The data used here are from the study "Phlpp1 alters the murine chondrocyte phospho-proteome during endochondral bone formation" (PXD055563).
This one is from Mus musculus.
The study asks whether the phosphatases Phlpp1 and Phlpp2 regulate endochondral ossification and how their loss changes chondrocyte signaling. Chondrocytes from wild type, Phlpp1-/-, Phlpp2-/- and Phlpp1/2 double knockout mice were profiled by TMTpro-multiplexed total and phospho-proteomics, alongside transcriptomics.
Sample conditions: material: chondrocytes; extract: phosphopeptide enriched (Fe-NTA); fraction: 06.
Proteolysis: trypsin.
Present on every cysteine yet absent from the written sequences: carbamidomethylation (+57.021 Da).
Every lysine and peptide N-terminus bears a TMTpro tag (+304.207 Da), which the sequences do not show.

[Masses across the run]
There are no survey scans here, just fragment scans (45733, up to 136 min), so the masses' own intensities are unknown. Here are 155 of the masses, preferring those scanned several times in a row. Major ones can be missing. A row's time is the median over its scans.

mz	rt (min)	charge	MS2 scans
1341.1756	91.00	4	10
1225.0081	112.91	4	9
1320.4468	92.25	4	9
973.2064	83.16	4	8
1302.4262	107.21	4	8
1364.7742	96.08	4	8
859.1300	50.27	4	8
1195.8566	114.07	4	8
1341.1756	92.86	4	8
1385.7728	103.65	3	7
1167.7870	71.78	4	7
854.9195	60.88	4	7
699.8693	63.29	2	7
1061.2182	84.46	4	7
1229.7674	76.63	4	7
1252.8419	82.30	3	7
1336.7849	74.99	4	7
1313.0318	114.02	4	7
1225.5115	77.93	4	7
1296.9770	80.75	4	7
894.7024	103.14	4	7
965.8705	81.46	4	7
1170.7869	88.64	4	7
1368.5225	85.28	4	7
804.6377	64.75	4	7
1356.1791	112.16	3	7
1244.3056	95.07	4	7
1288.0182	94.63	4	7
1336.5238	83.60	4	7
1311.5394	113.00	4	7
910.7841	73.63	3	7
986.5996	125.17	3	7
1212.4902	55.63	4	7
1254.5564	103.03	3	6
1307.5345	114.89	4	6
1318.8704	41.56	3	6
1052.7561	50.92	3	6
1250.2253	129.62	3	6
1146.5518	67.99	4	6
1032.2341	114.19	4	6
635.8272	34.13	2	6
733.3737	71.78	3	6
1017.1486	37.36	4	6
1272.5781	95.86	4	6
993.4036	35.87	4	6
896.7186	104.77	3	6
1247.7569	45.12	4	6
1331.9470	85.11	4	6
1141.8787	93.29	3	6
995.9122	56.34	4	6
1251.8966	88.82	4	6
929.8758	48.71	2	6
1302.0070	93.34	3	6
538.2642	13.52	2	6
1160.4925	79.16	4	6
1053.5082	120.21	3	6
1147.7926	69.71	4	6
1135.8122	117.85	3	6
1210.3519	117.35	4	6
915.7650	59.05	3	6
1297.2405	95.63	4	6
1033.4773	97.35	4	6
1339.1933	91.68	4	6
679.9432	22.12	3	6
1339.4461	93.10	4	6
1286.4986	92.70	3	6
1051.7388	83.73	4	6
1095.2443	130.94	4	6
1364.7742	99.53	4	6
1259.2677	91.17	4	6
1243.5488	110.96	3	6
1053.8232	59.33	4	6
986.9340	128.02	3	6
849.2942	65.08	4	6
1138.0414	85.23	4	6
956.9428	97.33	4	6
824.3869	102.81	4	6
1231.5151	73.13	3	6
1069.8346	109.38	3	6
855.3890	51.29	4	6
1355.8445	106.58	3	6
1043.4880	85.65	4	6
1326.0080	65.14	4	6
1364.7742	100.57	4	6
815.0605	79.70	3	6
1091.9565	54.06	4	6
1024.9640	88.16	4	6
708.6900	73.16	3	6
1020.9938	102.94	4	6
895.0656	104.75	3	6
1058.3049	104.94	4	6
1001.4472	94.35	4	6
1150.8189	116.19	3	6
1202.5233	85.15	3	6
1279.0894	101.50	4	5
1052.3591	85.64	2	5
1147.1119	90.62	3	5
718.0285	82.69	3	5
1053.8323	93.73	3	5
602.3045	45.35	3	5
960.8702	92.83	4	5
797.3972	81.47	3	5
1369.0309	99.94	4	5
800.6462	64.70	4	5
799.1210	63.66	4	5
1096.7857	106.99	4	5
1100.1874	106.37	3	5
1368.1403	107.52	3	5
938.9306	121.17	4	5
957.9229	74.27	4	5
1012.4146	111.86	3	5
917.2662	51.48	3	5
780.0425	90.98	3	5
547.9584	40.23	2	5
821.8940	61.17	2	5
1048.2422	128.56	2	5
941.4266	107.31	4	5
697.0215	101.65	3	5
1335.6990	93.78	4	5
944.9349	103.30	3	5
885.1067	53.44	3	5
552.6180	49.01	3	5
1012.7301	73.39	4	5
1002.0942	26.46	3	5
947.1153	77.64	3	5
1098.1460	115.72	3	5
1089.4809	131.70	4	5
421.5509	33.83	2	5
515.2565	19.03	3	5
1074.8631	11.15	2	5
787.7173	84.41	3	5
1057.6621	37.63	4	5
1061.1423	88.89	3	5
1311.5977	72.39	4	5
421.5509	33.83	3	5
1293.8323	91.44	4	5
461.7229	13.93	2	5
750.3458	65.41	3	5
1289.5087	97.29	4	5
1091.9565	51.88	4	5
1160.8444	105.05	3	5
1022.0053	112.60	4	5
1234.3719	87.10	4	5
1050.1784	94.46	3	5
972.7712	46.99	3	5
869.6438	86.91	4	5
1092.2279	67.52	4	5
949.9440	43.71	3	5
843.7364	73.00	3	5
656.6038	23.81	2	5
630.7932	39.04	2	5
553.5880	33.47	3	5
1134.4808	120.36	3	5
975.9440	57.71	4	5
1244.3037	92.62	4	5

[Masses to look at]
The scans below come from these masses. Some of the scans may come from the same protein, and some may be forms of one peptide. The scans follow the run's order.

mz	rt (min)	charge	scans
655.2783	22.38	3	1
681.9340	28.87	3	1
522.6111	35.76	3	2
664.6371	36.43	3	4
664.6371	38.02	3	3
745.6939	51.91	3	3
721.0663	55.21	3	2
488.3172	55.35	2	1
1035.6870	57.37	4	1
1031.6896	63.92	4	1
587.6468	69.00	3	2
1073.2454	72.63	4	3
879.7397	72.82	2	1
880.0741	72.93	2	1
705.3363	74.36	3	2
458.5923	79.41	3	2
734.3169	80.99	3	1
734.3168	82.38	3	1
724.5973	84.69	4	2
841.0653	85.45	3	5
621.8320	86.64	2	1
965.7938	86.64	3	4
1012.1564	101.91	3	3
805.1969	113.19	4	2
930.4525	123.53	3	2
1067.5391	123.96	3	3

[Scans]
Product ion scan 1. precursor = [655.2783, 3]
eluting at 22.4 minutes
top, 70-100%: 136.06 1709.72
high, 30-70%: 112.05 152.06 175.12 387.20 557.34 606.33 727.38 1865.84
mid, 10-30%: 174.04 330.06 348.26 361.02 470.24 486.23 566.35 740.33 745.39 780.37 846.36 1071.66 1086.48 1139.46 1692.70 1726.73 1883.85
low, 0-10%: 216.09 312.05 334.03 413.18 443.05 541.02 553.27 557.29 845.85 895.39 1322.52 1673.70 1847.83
Fragment annotation:
mz,ion
175.12,y1
387.20,y3
413.18,y6²⁺
470.24,y4-H3PO4
486.23,y8-H3PO4²⁺
727.38,y6-H3PO4
740.33,b11-H3PO4²⁺
780.37,b5
846.36,b13-H3PO4²⁺
895.39,b6
1086.48,y9-H3PO4
1139.46,b8
Sequence: GSSEDDEDTRT(+79.97)PDR (90%)
Source protein: LEM domain-containing protein 2 (Lemd2, Q6DVA0)

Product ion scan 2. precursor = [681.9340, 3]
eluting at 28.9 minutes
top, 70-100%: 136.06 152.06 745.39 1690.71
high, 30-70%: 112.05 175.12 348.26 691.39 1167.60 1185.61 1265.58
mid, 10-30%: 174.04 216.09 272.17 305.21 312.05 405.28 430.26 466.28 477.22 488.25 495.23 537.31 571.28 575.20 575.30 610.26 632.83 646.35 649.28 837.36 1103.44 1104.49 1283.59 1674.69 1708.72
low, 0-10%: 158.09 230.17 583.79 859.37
Fragment annotation:
mz,ion
158.09,y1-NH3
175.12,y1
305.21,intact tag
488.25,y4
495.23,y8²⁺
610.26,y10²⁺
649.28,parent-H3PO4³⁺
745.39,y6
1104.49,y9
Sequence: GS(+79.97)S(+79.97)EDDEDTRTPDR (90%)
Source protein: LEM domain-containing protein 2 (Lemd2, Q6DVA0)

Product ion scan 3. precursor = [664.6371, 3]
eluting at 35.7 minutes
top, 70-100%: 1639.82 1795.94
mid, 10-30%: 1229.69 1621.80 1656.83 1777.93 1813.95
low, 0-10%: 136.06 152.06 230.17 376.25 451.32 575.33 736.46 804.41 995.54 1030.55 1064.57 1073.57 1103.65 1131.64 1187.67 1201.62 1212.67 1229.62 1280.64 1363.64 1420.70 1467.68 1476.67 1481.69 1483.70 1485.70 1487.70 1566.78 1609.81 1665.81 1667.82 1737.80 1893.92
Fragment annotation:
mz,ion
376.25,b1
451.32,y1
736.46,y3
995.54,y6
1064.57,y7-H3PO4
1280.64,y9-H3PO4
Sequence: AAS(+79.97)SES(+79.97)SGDREK (60%); or AAS(+79.97)S(+79.97)ESSGDREK (20%); or AASS(+79.97)ES(+79.97)SGDREK (10%)
Source protein: Splicing factor 3B subunit 2 (Sf3b2, Q3UJB0)

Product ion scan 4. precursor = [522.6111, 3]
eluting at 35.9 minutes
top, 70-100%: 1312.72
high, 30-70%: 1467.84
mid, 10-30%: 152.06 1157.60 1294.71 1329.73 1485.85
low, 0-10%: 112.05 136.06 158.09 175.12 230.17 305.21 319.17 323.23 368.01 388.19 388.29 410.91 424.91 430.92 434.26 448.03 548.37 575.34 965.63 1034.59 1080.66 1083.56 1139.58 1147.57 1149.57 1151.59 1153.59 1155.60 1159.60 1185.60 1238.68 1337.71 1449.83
Fragment annotation:
mz,ion
158.09,y1-NH3
175.12,y1
305.21,intact tag
319.17,y3
388.19,y4-H3PO4
434.26,b1
575.34,b5-H3PO4²⁺
965.63,b3
1034.59,y7-H3PO4
1080.66,b4
Sequence: EVKDS(+79.97)SGR (80%)
Source protein: Triple functional domain protein (Trio, Q0KL02), if the peptide is right

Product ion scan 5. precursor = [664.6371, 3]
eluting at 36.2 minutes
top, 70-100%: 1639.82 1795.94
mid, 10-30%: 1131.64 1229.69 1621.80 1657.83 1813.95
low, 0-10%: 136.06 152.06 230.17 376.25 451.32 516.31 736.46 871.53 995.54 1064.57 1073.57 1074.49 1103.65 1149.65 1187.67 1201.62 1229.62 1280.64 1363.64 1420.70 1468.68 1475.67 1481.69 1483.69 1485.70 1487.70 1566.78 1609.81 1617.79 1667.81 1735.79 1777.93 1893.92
Fragment annotation:
mz,ion
376.25,b1
451.32,y1
516.31,b3-H3PO4
736.46,y3
995.54,y6
1064.57,y7-H3PO4
1280.64,y9-H3PO4
Sequence: AAS(+79.97)SES(+79.97)SGDREK (65%); or AAS(+79.97)S(+79.97)ESSGDREK (20%)
Source protein: Splicing factor 3B subunit 2 (Sf3b2, Q3UJB0)

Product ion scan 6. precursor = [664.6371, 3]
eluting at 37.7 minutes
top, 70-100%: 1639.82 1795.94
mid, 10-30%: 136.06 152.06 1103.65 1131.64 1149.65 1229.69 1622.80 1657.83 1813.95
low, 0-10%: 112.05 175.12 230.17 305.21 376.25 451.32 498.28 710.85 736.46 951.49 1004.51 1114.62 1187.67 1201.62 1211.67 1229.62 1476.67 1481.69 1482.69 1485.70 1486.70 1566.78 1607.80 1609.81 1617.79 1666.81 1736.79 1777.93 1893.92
Fragment annotation:
mz,ion
305.21,intact tag
376.25,b1
451.32,y1
498.28,y6²⁺
736.46,y3
Sequence: AASS(+79.97)ES(+79.97)SGDREK (30%); or AAS(+79.97)SES(+79.97)SGDREK (25%); or AAS(+79.97)S(+79.97)ESSGDREK (25%)
Source protein: Splicing factor 3B subunit 2 (Sf3b2, Q3UJB0)

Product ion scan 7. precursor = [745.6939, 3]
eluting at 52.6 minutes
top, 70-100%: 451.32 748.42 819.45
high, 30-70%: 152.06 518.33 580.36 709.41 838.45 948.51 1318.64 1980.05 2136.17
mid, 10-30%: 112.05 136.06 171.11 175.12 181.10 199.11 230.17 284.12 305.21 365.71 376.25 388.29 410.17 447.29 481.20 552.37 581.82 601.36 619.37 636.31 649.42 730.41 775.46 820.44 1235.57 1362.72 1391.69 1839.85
Fragment annotation:
mz,ion
284.12,int PAD
305.21,intact tag
376.25,b1
447.29,b2
451.32,y1
518.33,b3
580.36,y2
601.36,b4-H2O
619.37,b4
709.41,y3
730.41,b5-H2O
748.42,b5
819.45,b6
820.44,y4-H2O
838.45,y4
1318.64,y10-H3PO4
Sequence: AAATEAPADS(+79.97)GAEEEK (99%)
Source protein: Histone-lysine N-methyltransferase, H3 lysine-79 specific (Dot1l, H9LAN6)

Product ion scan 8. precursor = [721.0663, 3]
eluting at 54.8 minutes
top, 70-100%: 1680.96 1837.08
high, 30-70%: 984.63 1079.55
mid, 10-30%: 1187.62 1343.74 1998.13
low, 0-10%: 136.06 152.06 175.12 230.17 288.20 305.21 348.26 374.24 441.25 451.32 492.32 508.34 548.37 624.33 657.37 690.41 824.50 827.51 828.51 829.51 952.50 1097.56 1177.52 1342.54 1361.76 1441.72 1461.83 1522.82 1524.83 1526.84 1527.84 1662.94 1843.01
Fragment annotation: none
Sequence: not identified

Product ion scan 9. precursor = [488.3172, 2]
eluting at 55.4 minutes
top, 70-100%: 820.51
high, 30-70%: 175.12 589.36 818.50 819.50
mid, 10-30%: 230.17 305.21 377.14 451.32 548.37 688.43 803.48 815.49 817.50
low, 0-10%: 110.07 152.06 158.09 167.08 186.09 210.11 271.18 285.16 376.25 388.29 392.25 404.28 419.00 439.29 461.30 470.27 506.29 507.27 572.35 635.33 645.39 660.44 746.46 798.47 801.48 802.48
Fragment annotation:
mz,ion
158.09,y1-NH3
175.12,y1
271.18,y2-NH3
305.21,intact tag
376.25,b1
470.27,y5-NH3
660.44,a5
688.43,b5
Sequence: AIGAALR (30%); or AAGALLR (10%)
Source protein: Protein Wnt-10b (Wnt10b, P48614), if the peptide is right

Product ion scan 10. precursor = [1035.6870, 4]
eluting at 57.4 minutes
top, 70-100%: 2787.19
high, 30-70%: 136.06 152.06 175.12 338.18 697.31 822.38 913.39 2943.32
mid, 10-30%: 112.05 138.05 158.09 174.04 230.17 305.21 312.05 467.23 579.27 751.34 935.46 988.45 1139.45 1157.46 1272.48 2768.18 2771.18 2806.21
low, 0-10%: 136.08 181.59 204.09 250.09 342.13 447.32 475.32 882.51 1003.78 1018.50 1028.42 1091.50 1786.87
Fragment annotation:
mz,ion
158.09,y1-NH3
175.12,y1
305.21,intact tag
579.27,y5
751.34,b4
822.38,b5
935.46,b6
1018.50,b7-H2O
1091.50,y10
Sequence: ESDDALTVNEETSEESHQM(+15.99)EGSGVS(+79.97)PAQTDSTSER (40%); or ESDDALT(+79.97)VNEETSEESHQM(+15.99)EGSGVSPAQTDSTSER (5%)
Source protein: Serine/threonine-protein phosphatase 4 regulatory subunit 2 (Ppp4r2, Q0VGB7), if the peptide is right

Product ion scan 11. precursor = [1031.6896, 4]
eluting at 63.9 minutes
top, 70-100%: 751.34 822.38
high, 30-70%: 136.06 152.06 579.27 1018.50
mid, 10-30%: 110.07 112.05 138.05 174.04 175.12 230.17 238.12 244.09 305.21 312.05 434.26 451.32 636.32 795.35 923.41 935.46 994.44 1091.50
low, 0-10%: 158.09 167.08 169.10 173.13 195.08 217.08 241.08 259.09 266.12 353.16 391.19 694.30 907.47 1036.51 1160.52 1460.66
Fragment annotation:
mz,ion
110.07,imm H
158.09,y1-NH3
169.10,int PA
175.12,y1
217.08,int SE
241.08,int EE-H2O
244.09,int NE
259.09,int EE
266.12,int HQ
305.21,intact tag
353.16,int SHQ
391.19,y3
434.26,b1
579.27,y5
636.32,b3
694.30,y6
751.34,b4
795.35,y7
822.38,b5
907.47,a6
923.41,y8
935.46,b6
994.44,y9
1018.50,b7-H2O
1036.51,b7
1091.50,y10
1160.52,y11-H3PO4
1460.66,y15-H3PO4
Sequence: ESDDALTVNEETSEESHQMEGSGVS(+79.97)PAQTDSTSER (85%)
Source protein: Serine/threonine-protein phosphatase 4 regulatory subunit 2 (Ppp4r2, Q0VGB7)

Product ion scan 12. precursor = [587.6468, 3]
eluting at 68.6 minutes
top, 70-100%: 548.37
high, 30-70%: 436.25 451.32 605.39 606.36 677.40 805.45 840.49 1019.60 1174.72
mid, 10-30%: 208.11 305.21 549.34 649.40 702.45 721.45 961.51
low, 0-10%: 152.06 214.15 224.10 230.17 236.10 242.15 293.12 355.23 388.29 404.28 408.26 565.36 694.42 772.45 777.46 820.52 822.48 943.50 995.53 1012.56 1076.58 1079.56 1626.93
Fragment annotation:
mz,ion
242.15,int IGA
305.21,intact tag
408.26,a1
436.25,b1
451.32,y1
548.37,y2
549.34,b2
605.39,y3
606.36,b3
649.40,a4
677.40,b4
702.45,y4
777.46,a5
805.45,b5
961.51,b7-H3PO4
Sequence: MIGAQSS(+79.97)PGPK (60%); or MIGAQS(+79.97)SPGPK (35%)
Source protein: Triple functional domain protein (Trio, Q0KL02)

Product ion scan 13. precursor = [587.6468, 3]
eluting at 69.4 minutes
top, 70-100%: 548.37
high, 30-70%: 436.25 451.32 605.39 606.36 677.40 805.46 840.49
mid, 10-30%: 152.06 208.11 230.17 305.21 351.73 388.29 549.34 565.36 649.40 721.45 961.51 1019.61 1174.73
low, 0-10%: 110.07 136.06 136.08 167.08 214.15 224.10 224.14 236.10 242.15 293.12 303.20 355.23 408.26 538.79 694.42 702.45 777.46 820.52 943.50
Fragment annotation:
mz,ion
242.15,int IGA
303.20,y3²⁺
305.21,intact tag
351.73,y4²⁺
408.26,a1
436.25,b1
451.32,y1
548.37,y2
549.34,b2
605.39,y3
606.36,b3
649.40,a4
677.40,b4
702.45,y4
777.46,a5
805.46,b5
961.51,b7-H3PO4
Sequence: MIGAQSS(+79.97)PGPK (65%); or MIGAQS(+79.97)SPGPK (30%)
Source protein: Triple functional domain protein (Trio, Q0KL02)

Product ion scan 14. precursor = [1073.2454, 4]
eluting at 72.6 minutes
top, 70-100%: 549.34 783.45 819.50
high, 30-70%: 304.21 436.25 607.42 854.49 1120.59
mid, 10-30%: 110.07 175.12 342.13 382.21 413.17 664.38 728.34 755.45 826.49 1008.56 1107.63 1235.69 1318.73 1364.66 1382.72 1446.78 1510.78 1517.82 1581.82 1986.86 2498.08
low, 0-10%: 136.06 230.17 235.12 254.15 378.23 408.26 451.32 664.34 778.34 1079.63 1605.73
Fragment annotation:
mz,ion
110.07,imm H
175.12,y1
235.12,int PH
254.15,int PGV
304.21,y2²⁺
342.13,int PED
382.21,int PGVQ
408.26,a1
413.17,int PEDA
436.25,b1
549.34,b2
607.42,y2
755.45,a4
783.45,b4
819.50,y4
826.49,a5
854.49,b5
1008.56,b7
1079.63,a8
1107.63,b8
1120.59,y7
1235.69,b9
1318.73,b10-CH4SO
1364.66,y9
1382.72,b10
1446.78,b11-CH4SO
1510.78,b11
1517.82,b12-CH4SO
1581.82,b12
1605.73,y12-H3PO4
1986.86,y15-H3PO4
2498.08,y20-H3PO4
Sequence: MLPHAPGVQM(+15.99)QAIPEDAVHEDS(+79.97)GDEDGEDPDKR (99%)
Source protein: Histone deacetylase 2 (Hdac2, P70288)

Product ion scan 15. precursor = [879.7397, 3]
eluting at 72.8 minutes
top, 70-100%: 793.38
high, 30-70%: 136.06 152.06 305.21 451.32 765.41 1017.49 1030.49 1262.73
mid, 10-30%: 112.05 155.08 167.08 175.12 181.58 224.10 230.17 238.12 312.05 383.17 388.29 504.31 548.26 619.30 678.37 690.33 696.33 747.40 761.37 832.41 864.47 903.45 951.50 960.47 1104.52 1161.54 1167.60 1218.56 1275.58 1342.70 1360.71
Fragment annotation:
mz,ion
155.08,int PG
175.12,y1
305.21,intact tag
504.31,b3
548.26,y5
619.30,y6
678.37,b5
690.33,y7
747.40,b6-H2O
761.37,y8
765.41,b6
832.41,y9
864.47,b7
903.45,y10
951.50,b8
960.47,y11
1017.49,y12
1104.52,y13
1161.54,y14
1167.60,b10-H3PO4
1218.56,y15
1275.58,y16
Sequence: GAASSSVSFS(+79.97)PGGGSGGAAAAAAAACR (98%)
Source protein: Myb/SANT-like DNA-binding domain containing 2 (Msantd2, A0A6I8MWX7)

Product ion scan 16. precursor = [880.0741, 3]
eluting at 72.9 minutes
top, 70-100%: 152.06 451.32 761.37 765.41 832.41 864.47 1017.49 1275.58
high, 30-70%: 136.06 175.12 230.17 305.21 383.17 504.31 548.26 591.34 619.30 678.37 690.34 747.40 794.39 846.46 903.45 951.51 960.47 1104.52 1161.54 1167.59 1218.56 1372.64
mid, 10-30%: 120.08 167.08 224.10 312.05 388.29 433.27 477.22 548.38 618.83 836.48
Fragment annotation:
mz,ion
120.08,imm F
175.12,y1
305.21,intact tag
433.27,b2
477.22,y4
504.31,b3
548.26,y5
591.34,b4
619.30,y6
678.37,b5
690.34,y7
747.40,b6-H2O
761.37,y8
765.41,b6
832.41,y9
836.48,a7
846.46,b7-H2O
864.47,b7
903.45,y10
951.51,b8
960.47,y11
1017.49,y12
1104.52,y13
1161.54,y14
1167.59,b10-H3PO4
1218.56,y15
1275.58,y16
1372.64,y17
Sequence: GAASSSVSFS(+79.97)PGGGSGGAAAAAAAACR selected as M+1 (98%)
Source protein: Myb/SANT-like DNA-binding domain containing 2 (Msantd2, A0A6I8MWX7)

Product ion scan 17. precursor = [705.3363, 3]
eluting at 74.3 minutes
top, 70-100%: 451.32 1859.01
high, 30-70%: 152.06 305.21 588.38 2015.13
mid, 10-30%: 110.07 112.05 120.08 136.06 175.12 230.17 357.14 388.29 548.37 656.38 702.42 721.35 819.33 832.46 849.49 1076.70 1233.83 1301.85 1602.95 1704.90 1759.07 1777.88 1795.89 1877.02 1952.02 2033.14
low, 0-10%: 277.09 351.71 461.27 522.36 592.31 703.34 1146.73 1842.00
Fragment annotation:
mz,ion
110.07,imm H
120.08,imm F
305.21,intact tag
351.71,y3²⁺
451.32,y1
461.27,b2-H3PO4
588.38,y2
592.31,b3-H3PO4
702.42,y3
721.35,b4-H3PO4
819.33,b4
832.46,y4-NH3
849.49,y4
Sequence: SS(+79.97)MEM(+15.99)EGIFNHK (55%); or S(+79.97)SMEM(+15.99)EGIFNHK (40%)
Source protein: Triple functional domain protein (Trio, Q0KL02)

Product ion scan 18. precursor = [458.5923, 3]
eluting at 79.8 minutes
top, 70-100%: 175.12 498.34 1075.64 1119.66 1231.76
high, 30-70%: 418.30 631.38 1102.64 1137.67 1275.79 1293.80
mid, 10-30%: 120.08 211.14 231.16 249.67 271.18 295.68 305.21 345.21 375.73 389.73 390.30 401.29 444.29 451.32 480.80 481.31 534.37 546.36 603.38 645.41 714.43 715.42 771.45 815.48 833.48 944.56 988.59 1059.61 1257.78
Fragment annotation:
mz,ion
120.08,imm F
175.12,y1
231.16,b1²⁺
249.67,y4²⁺
271.18,y2-NH3
305.21,intact tag
389.73,b4-H3PO4²⁺
401.29,y3
481.31,y4-NH3
498.34,y4
534.37,a2
631.38,b3-H3PO4
645.41,y5
714.43,y6-H3PO4
815.48,y7-H3PO4
988.59,b6-H3PO4
Sequence: RTS(+79.97)FPLIR (90%); or RT(+79.97)SFPLIR (10%)
Source protein: SUN domain-containing ossification factor (Suco, Q8C341)

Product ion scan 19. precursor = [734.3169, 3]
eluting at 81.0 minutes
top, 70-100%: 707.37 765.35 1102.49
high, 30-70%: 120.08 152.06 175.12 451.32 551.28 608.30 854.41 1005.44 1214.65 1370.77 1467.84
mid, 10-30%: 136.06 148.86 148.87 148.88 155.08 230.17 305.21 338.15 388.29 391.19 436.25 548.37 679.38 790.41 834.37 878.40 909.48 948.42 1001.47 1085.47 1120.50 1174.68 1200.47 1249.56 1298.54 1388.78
Fragment annotation:
mz,ion
120.08,imm F
155.08,int PG
175.12,y1
305.21,intact tag
391.19,y3
436.25,b1
551.28,b2
608.30,b3
679.38,a4
707.37,b4
765.35,y6
790.41,b5-CH4SO
834.37,y7-H3PO4
854.41,b5
948.42,y8-H3PO4
1001.47,b6
1005.44,y9-H3PO4
1102.49,y10-H3PO4
1200.47,y10
1249.56,y11-H3PO4
Sequence: MN(+0.98)GVM(+15.99)FPGNS(+79.97)PNYTDR (90%)
Source protein: Serine/threonine-protein phosphatase 4 regulatory subunit 2 (Ppp4r2, Q0VGB7)

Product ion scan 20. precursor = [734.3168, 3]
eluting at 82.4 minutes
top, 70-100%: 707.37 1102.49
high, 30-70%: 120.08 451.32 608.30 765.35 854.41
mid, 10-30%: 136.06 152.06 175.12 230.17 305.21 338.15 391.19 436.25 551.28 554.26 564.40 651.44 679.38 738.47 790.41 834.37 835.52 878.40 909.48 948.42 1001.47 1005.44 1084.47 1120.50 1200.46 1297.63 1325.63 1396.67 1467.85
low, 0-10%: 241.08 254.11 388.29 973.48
Same precursor as scan 19. Recurring here: that scan's b3, b4, b5, b6, y1, y3, y6 and y10.
Fragment annotation:
mz,ion
120.08,imm F
175.12,y1
305.21,intact tag
391.19,y3
436.25,b1
551.28,b2
554.26,y4
608.30,b3
679.38,a4
707.37,b4
765.35,y6
790.41,b5-CH4SO
834.37,y7-H3PO4
854.41,b5
948.42,y8-H3PO4
973.48,a6
1001.47,b6
1005.44,y9-H3PO4
1102.49,y10-H3PO4
1200.46,y10
Sequence: MN(+0.98)GVM(+15.99)FPGNS(+79.97)PNYTDR (90%)
Source protein: Serine/threonine-protein phosphatase 4 regulatory subunit 2 (Ppp4r2, Q0VGB7)

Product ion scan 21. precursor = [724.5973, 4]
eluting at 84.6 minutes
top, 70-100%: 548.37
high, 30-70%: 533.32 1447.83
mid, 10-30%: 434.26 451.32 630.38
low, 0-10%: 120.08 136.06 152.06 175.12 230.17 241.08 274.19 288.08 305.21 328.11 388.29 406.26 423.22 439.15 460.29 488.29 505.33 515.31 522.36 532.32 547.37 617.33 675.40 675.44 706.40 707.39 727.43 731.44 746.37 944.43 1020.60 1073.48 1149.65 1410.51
Fragment annotation:
mz,ion
288.08,int DDG
305.21,intact tag
406.26,a1
423.22,int PPVE
434.26,b1
451.32,y1
488.29,int PPPPV
505.33,a2
515.31,b2-H2O
533.32,b2
548.37,y2
617.33,int PPPPVE
630.38,b3
727.43,b4
1020.60,b7
1149.65,b8
Sequence: EVPPPPVEES(+79.97)EEEDDDGLPK (90%)
Source protein: Anthrax toxin receptor 1 (Antxr1, Q9CZ52)

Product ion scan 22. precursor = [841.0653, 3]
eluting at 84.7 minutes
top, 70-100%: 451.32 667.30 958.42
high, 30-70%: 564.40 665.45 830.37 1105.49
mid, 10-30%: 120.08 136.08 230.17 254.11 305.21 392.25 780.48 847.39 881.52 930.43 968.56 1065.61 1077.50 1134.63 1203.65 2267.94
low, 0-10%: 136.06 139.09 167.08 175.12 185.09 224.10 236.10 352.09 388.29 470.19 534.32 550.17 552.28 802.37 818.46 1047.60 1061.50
Fragment annotation:
mz,ion
120.08,imm F
136.08,imm Y
167.08,int PS-H2O
185.09,int PS
305.21,intact tag
352.09,int PSS(+79.97)
392.25,b1
451.32,y1
552.28,b2
564.40,y2
665.45,y3
667.30,b3
780.48,y4
802.37,a4
830.37,b4
881.52,y5
930.43,a5
958.42,b5
968.56,y6
1047.60,y7-H2O
1065.61,y7
1077.50,a6
1105.49,b6
1134.63,y8-H3PO4
Sequence: SCDYQFPSS(+79.97)PSTDTLK (90%); or SCDYQFPS(+79.97)SPSTDTLK (10%)
Source protein: Isoform 2 of Protein TASOR (Tasor, Q69ZR9-2)

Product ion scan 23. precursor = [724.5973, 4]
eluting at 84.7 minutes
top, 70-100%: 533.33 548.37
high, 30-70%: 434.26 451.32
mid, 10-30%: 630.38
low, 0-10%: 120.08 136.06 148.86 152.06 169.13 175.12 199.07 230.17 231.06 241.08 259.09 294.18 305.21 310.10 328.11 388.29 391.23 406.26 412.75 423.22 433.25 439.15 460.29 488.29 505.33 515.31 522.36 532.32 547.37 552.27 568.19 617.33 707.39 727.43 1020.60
The same precursor as scan 21 and at about the same time. Shared peaks include that scan's b1, b2, b3, b4, b7, y1 and y2.
Fragment annotation:
mz,ion
231.06,int DD
241.08,int EE-H2O
259.09,int EE
294.18,int VPP
305.21,intact tag
391.23,int VPPP
406.26,a1
423.22,int PPVE
434.26,b1
451.32,y1
488.29,int PPPPV
505.33,a2
515.31,b2-H2O
533.33,b2
548.37,y2
552.27,int PPVEE
617.33,int PPPPVE
630.38,b3
727.43,b4
1020.60,b7
Sequence: EVPPPPVEES(+79.97)EEEDDDGLPK (90%)
Source protein: Anthrax toxin receptor 1 (Antxr1, Q9CZ52)

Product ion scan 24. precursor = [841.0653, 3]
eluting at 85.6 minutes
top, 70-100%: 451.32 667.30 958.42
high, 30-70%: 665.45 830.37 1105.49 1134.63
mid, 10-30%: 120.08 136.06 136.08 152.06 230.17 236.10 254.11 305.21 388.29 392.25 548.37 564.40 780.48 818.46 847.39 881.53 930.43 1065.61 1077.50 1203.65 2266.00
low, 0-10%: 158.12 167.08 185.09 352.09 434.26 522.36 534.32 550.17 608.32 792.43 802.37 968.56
Same precursor as scan 22. Shared peaks include scan 22's b6, y1, y2, y3, y4, y5, y6 and y7.
Fragment annotation:
mz,ion
120.08,imm F
136.08,imm Y
167.08,int PS-H2O
185.09,int PS
305.21,intact tag
352.09,int PSS(+79.97)
392.25,b1
451.32,y1
564.40,y2
665.45,y3
667.30,b3
780.48,y4
802.37,a4
830.37,b4
881.53,y5
930.43,a5
958.42,b5
968.56,y6
1065.61,y7
1077.50,a6
1105.49,b6
1134.63,y8-H3PO4
Sequence: SCDYQFPSS(+79.97)PSTDTLK (90%); or SCDYQFPS(+79.97)SPSTDTLK (10%)
Source protein: Isoform 2 of Protein TASOR (Tasor, Q69ZR9-2)

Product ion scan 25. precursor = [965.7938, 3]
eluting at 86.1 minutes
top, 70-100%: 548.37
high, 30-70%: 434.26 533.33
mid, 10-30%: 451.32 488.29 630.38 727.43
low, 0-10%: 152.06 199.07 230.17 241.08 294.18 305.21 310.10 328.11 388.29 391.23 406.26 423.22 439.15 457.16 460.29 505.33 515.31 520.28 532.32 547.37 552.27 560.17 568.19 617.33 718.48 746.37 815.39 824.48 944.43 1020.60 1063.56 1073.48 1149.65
Same neutral mass as scan 21, at another charge. The peaks in common include that scan's b1, b2, b3, b4, b7, b8, y1 and y2.
Fragment annotation:
mz,ion
294.18,int VPP
305.21,intact tag
391.23,int VPPP
406.26,a1
423.22,int PPVE
434.26,b1
451.32,y1
488.29,int PPPPV
505.33,a2
515.31,b2-H2O
520.28,int PPPVE
533.33,b2
548.37,y2
552.27,int PPVEE
617.33,int PPPPVE
630.38,b3
718.48,y4
727.43,b4
824.48,b5
1020.60,b7
1063.56,y7
1149.65,b8
Sequence: EVPPPPVEES(+79.97)EEEDDDGLPK (99%)
Source protein: Anthrax toxin receptor 1 (Antxr1, Q9CZ52)

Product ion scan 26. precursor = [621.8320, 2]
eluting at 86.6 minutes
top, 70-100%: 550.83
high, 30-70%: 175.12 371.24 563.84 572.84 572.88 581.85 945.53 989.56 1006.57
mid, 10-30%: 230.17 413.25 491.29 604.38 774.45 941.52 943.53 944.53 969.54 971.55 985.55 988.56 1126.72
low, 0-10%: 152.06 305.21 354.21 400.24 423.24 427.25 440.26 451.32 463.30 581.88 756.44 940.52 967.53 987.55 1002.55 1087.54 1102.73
Fragment annotation:
mz,ion
175.12,y1
305.21,intact tag
354.21,y3-NH3
371.24,y3
440.26,y4-H3PO4
463.30,a1
491.29,b1
572.84,parent-H3PO4²⁺
604.38,b2
774.45,b4-H3PO4
Sequence: WLTS(+79.97)PVR (98%)
Source protein: Triple functional domain protein (Trio, Q0KL02) (or a close relative)

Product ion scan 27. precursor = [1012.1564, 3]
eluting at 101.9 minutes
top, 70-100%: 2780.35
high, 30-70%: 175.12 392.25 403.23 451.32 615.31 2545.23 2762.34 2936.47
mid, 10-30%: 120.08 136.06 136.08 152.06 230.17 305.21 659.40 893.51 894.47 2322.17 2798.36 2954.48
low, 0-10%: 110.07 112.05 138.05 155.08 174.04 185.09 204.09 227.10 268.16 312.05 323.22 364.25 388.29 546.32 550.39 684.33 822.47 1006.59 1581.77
Fragment annotation:
mz,ion
136.08,imm Y
155.08,int PG
175.12,y1
268.16,int PGL
305.21,intact tag
364.25,a1
392.25,b1
403.23,y3
546.32,b3
615.31,y5
659.40,b4
684.33,y6-H3PO4
822.47,b5
893.51,b6
894.47,y8-H3PO4
1006.59,b7
1581.77,y13-H3PO4
2322.17,b18-H3PO4
2545.23,y22-H3PO4
Sequence: SPGLYAIGYEECIERPLS(+79.97)PDVER (99%)
Source protein: Myb/SANT-like DNA-binding domain containing 2 (Msantd2, A0A6I8MWX7)

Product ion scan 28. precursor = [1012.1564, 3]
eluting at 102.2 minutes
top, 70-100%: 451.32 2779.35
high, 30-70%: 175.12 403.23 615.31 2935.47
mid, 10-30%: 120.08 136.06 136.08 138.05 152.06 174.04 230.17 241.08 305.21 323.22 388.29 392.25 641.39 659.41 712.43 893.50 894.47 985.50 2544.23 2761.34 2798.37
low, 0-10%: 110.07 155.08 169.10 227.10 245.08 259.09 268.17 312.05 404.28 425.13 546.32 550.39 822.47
Same precursor as scan 27 and at about the same time. The peaks in common include that scan's b1, b3, b4, b5, b6, y1, y3 and y5.
Fragment annotation:
mz,ion
136.08,imm Y
175.12,y1
268.17,int PGL
305.21,intact tag
392.25,b1
403.23,y3
546.32,b3
615.31,y5
641.39,b4-H2O
659.41,b4
822.47,b5
893.50,b6
894.47,y8-H3PO4
Sequence: SPGLYAIGYEECIERPLS(+79.97)PDVER (90%)
Source protein: Myb/SANT-like DNA-binding domain containing 2 (Msantd2, A0A6I8MWX7)

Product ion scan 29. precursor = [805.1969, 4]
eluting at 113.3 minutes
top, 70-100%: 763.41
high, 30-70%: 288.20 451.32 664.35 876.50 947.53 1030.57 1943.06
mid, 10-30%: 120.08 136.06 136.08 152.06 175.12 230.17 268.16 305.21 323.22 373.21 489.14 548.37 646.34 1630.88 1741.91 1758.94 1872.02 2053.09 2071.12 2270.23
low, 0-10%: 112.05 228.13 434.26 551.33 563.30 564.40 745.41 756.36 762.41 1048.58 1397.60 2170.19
Fragment annotation:
mz,ion
120.08,imm F
136.08,imm Y
175.12,y1
288.20,y2
305.21,intact tag
2053.09,b16
Sequence: LYFQEVSVTSGGNPRILENPGHVQLR selected as M+3 (35%); or DYDSAAGLLIRSIHLVTQRLNSQWR selected as M+1 (15%)
Source protein: TATA box-binding protein-associated factor RNA polymerase I subunit C (Taf1c, Q6PDZ2), if the peptide is right

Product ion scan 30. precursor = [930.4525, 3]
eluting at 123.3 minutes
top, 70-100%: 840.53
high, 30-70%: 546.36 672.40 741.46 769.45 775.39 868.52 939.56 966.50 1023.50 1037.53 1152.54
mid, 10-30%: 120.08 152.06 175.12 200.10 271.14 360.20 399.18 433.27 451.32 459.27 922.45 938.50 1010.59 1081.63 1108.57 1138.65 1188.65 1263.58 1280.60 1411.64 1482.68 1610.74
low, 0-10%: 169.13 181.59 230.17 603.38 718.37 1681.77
Fragment annotation:
mz,ion
120.08,imm F
175.12,y1
200.10,int AAG
360.20,y3
433.27,b2
459.27,y4
546.36,b3
603.38,b4
672.40,b5-H3PO4
718.37,y6
769.45,b6-H3PO4
775.39,y7
868.52,b7-H3PO4
922.45,y8
938.50,a7
939.56,b8-H3PO4
966.50,b7
1010.59,b9-H3PO4
1023.50,y9
1037.53,b8
1081.63,b10-H3PO4
1108.57,b9
1138.65,b11-H3PO4
1152.54,y10
1263.58,y11-NH3
1280.60,y11
1411.64,y12
1482.68,y13
1610.74,y15
1681.77,y16
Sequence: GALGS(+79.97)PVAAAGAAMQETFGCVVANR (99%)
Source protein: Intracellular hyaluronan-binding protein 4 (Habp4, Q9JKS5)

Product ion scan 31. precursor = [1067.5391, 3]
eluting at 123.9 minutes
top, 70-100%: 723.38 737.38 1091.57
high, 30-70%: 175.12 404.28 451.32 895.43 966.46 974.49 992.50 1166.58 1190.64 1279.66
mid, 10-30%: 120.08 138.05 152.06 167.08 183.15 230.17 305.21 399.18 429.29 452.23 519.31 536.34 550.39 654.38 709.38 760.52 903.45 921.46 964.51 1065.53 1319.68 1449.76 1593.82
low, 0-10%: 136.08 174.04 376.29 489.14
Fragment annotation: none
Sequence: unassigned

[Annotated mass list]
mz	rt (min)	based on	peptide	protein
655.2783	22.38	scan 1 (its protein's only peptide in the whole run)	GSSEDDEDTRT(+79.97)PDR	Lemd2 (rests on one peptide)
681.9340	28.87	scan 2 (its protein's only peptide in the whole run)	GS(+79.97)S(+79.97)EDDEDTRTPDR	Lemd2 (rests on one peptide)
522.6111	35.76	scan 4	EVKDS(+79.97)SGR (uncertain)	Trio, if the peptide is right
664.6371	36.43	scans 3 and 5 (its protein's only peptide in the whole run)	AAS(+79.97)SES(+79.97)SGDREK (site uncertain)	Sf3b2 (rests on one peptide)
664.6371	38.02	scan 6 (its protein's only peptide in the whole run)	AASS(+79.97)ES(+79.97)SGDREK (site uncertain)	Sf3b2 (rests on one peptide)
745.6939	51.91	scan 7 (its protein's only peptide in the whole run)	AAATEAPADS(+79.97)GAEEEK	Dot1l (rests on one peptide)
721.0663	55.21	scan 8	unassigned	-
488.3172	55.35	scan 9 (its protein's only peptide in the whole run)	AIGAALR (only a guess)	Wnt10b, if the peptide is right (rests on one peptide)
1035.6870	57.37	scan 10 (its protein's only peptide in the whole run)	ESDDALTVNEETSEESHQM(+15.99)EGSGVS(+79.97)PAQTDSTSER (only a guess)	Ppp4r2, if the peptide is right (rests on one peptide)
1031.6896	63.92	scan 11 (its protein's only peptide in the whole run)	ESDDALTVNEETSEESHQMEGSGVS(+79.97)PAQTDSTSER	Ppp4r2 (rests on one peptide)
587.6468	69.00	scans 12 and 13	MIGAQSS(+79.97)PGPK (site uncertain)	Trio
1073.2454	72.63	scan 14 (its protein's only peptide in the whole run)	MLPHAPGVQM(+15.99)QAIPEDAVHEDS(+79.97)GDEDGEDPDKR	Hdac2 (rests on one peptide)
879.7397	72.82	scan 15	GAASSSVSFS(+79.97)PGGGSGGAAAAAAAACR	Msantd2
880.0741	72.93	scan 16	GAASSSVSFS(+79.97)PGGGSGGAAAAAAAACR selected as M+1	Msantd2
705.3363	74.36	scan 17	SS(+79.97)MEM(+15.99)EGIFNHK (site uncertain)	Trio
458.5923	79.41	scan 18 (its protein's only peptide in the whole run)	RTS(+79.97)FPLIR (site uncertain)	Suco (rests on one peptide)
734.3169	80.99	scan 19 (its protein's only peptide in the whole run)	MN(+0.98)GVM(+15.99)FPGNS(+79.97)PNYTDR	Ppp4r2 (rests on one peptide)
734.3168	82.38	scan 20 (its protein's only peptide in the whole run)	MN(+0.98)GVM(+15.99)FPGNS(+79.97)PNYTDR	Ppp4r2 (rests on one peptide)
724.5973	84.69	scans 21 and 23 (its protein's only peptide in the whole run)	EVPPPPVEES(+79.97)EEEDDDGLPK	Antxr1 (rests on one peptide)
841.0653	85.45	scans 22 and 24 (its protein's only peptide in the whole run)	SCDYQFPSS(+79.97)PSTDTLK (site uncertain)	Tasor (rests on one peptide)
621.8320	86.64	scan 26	WLTS(+79.97)PVR	Trio (or a close relative)
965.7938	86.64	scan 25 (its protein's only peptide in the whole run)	EVPPPPVEES(+79.97)EEEDDDGLPK	Antxr1 (rests on one peptide)
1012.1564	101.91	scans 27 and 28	SPGLYAIGYEECIERPLS(+79.97)PDVER	Msantd2
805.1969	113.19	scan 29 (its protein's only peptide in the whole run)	LYFQEVSVTSGGNPRILENPGHVQLR selected as M+3 (only a guess)	Taf1c, if the peptide is right (rests on one peptide)
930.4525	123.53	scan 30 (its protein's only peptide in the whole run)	GALGS(+79.97)PVAAAGAAMQETFGCVVANR	Habp4 (rests on one peptide)
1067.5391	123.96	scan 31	unassigned	-

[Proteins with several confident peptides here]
- Scans 11, 19 and 20: 2 peptides of Serine/threonine-protein phosphatase 4 regulatory subunit 2 (Ppp4r2, Q0VGB7). These scans cover residues 150-165 and 330-364 of its 417 residues. Scan 10 may belong here too.
- Scans 12, 13, 17 and 26: 3 peptides of Triple functional domain protein (Trio, Q0KL02). These scans cover residues 1723-1734, 1757-1767 and 1776-1782 of its 3102 residues. 1 of the peptides could also come from a close relative. Scan 4 may belong here too.
- Scans 15, 16, 27 and 28: 2 peptides of Myb/SANT-like DNA-binding domain containing 2 (Msantd2, A0A6I8MWX7). These scans cover residues 162-188 and 507-529 of its 647 residues.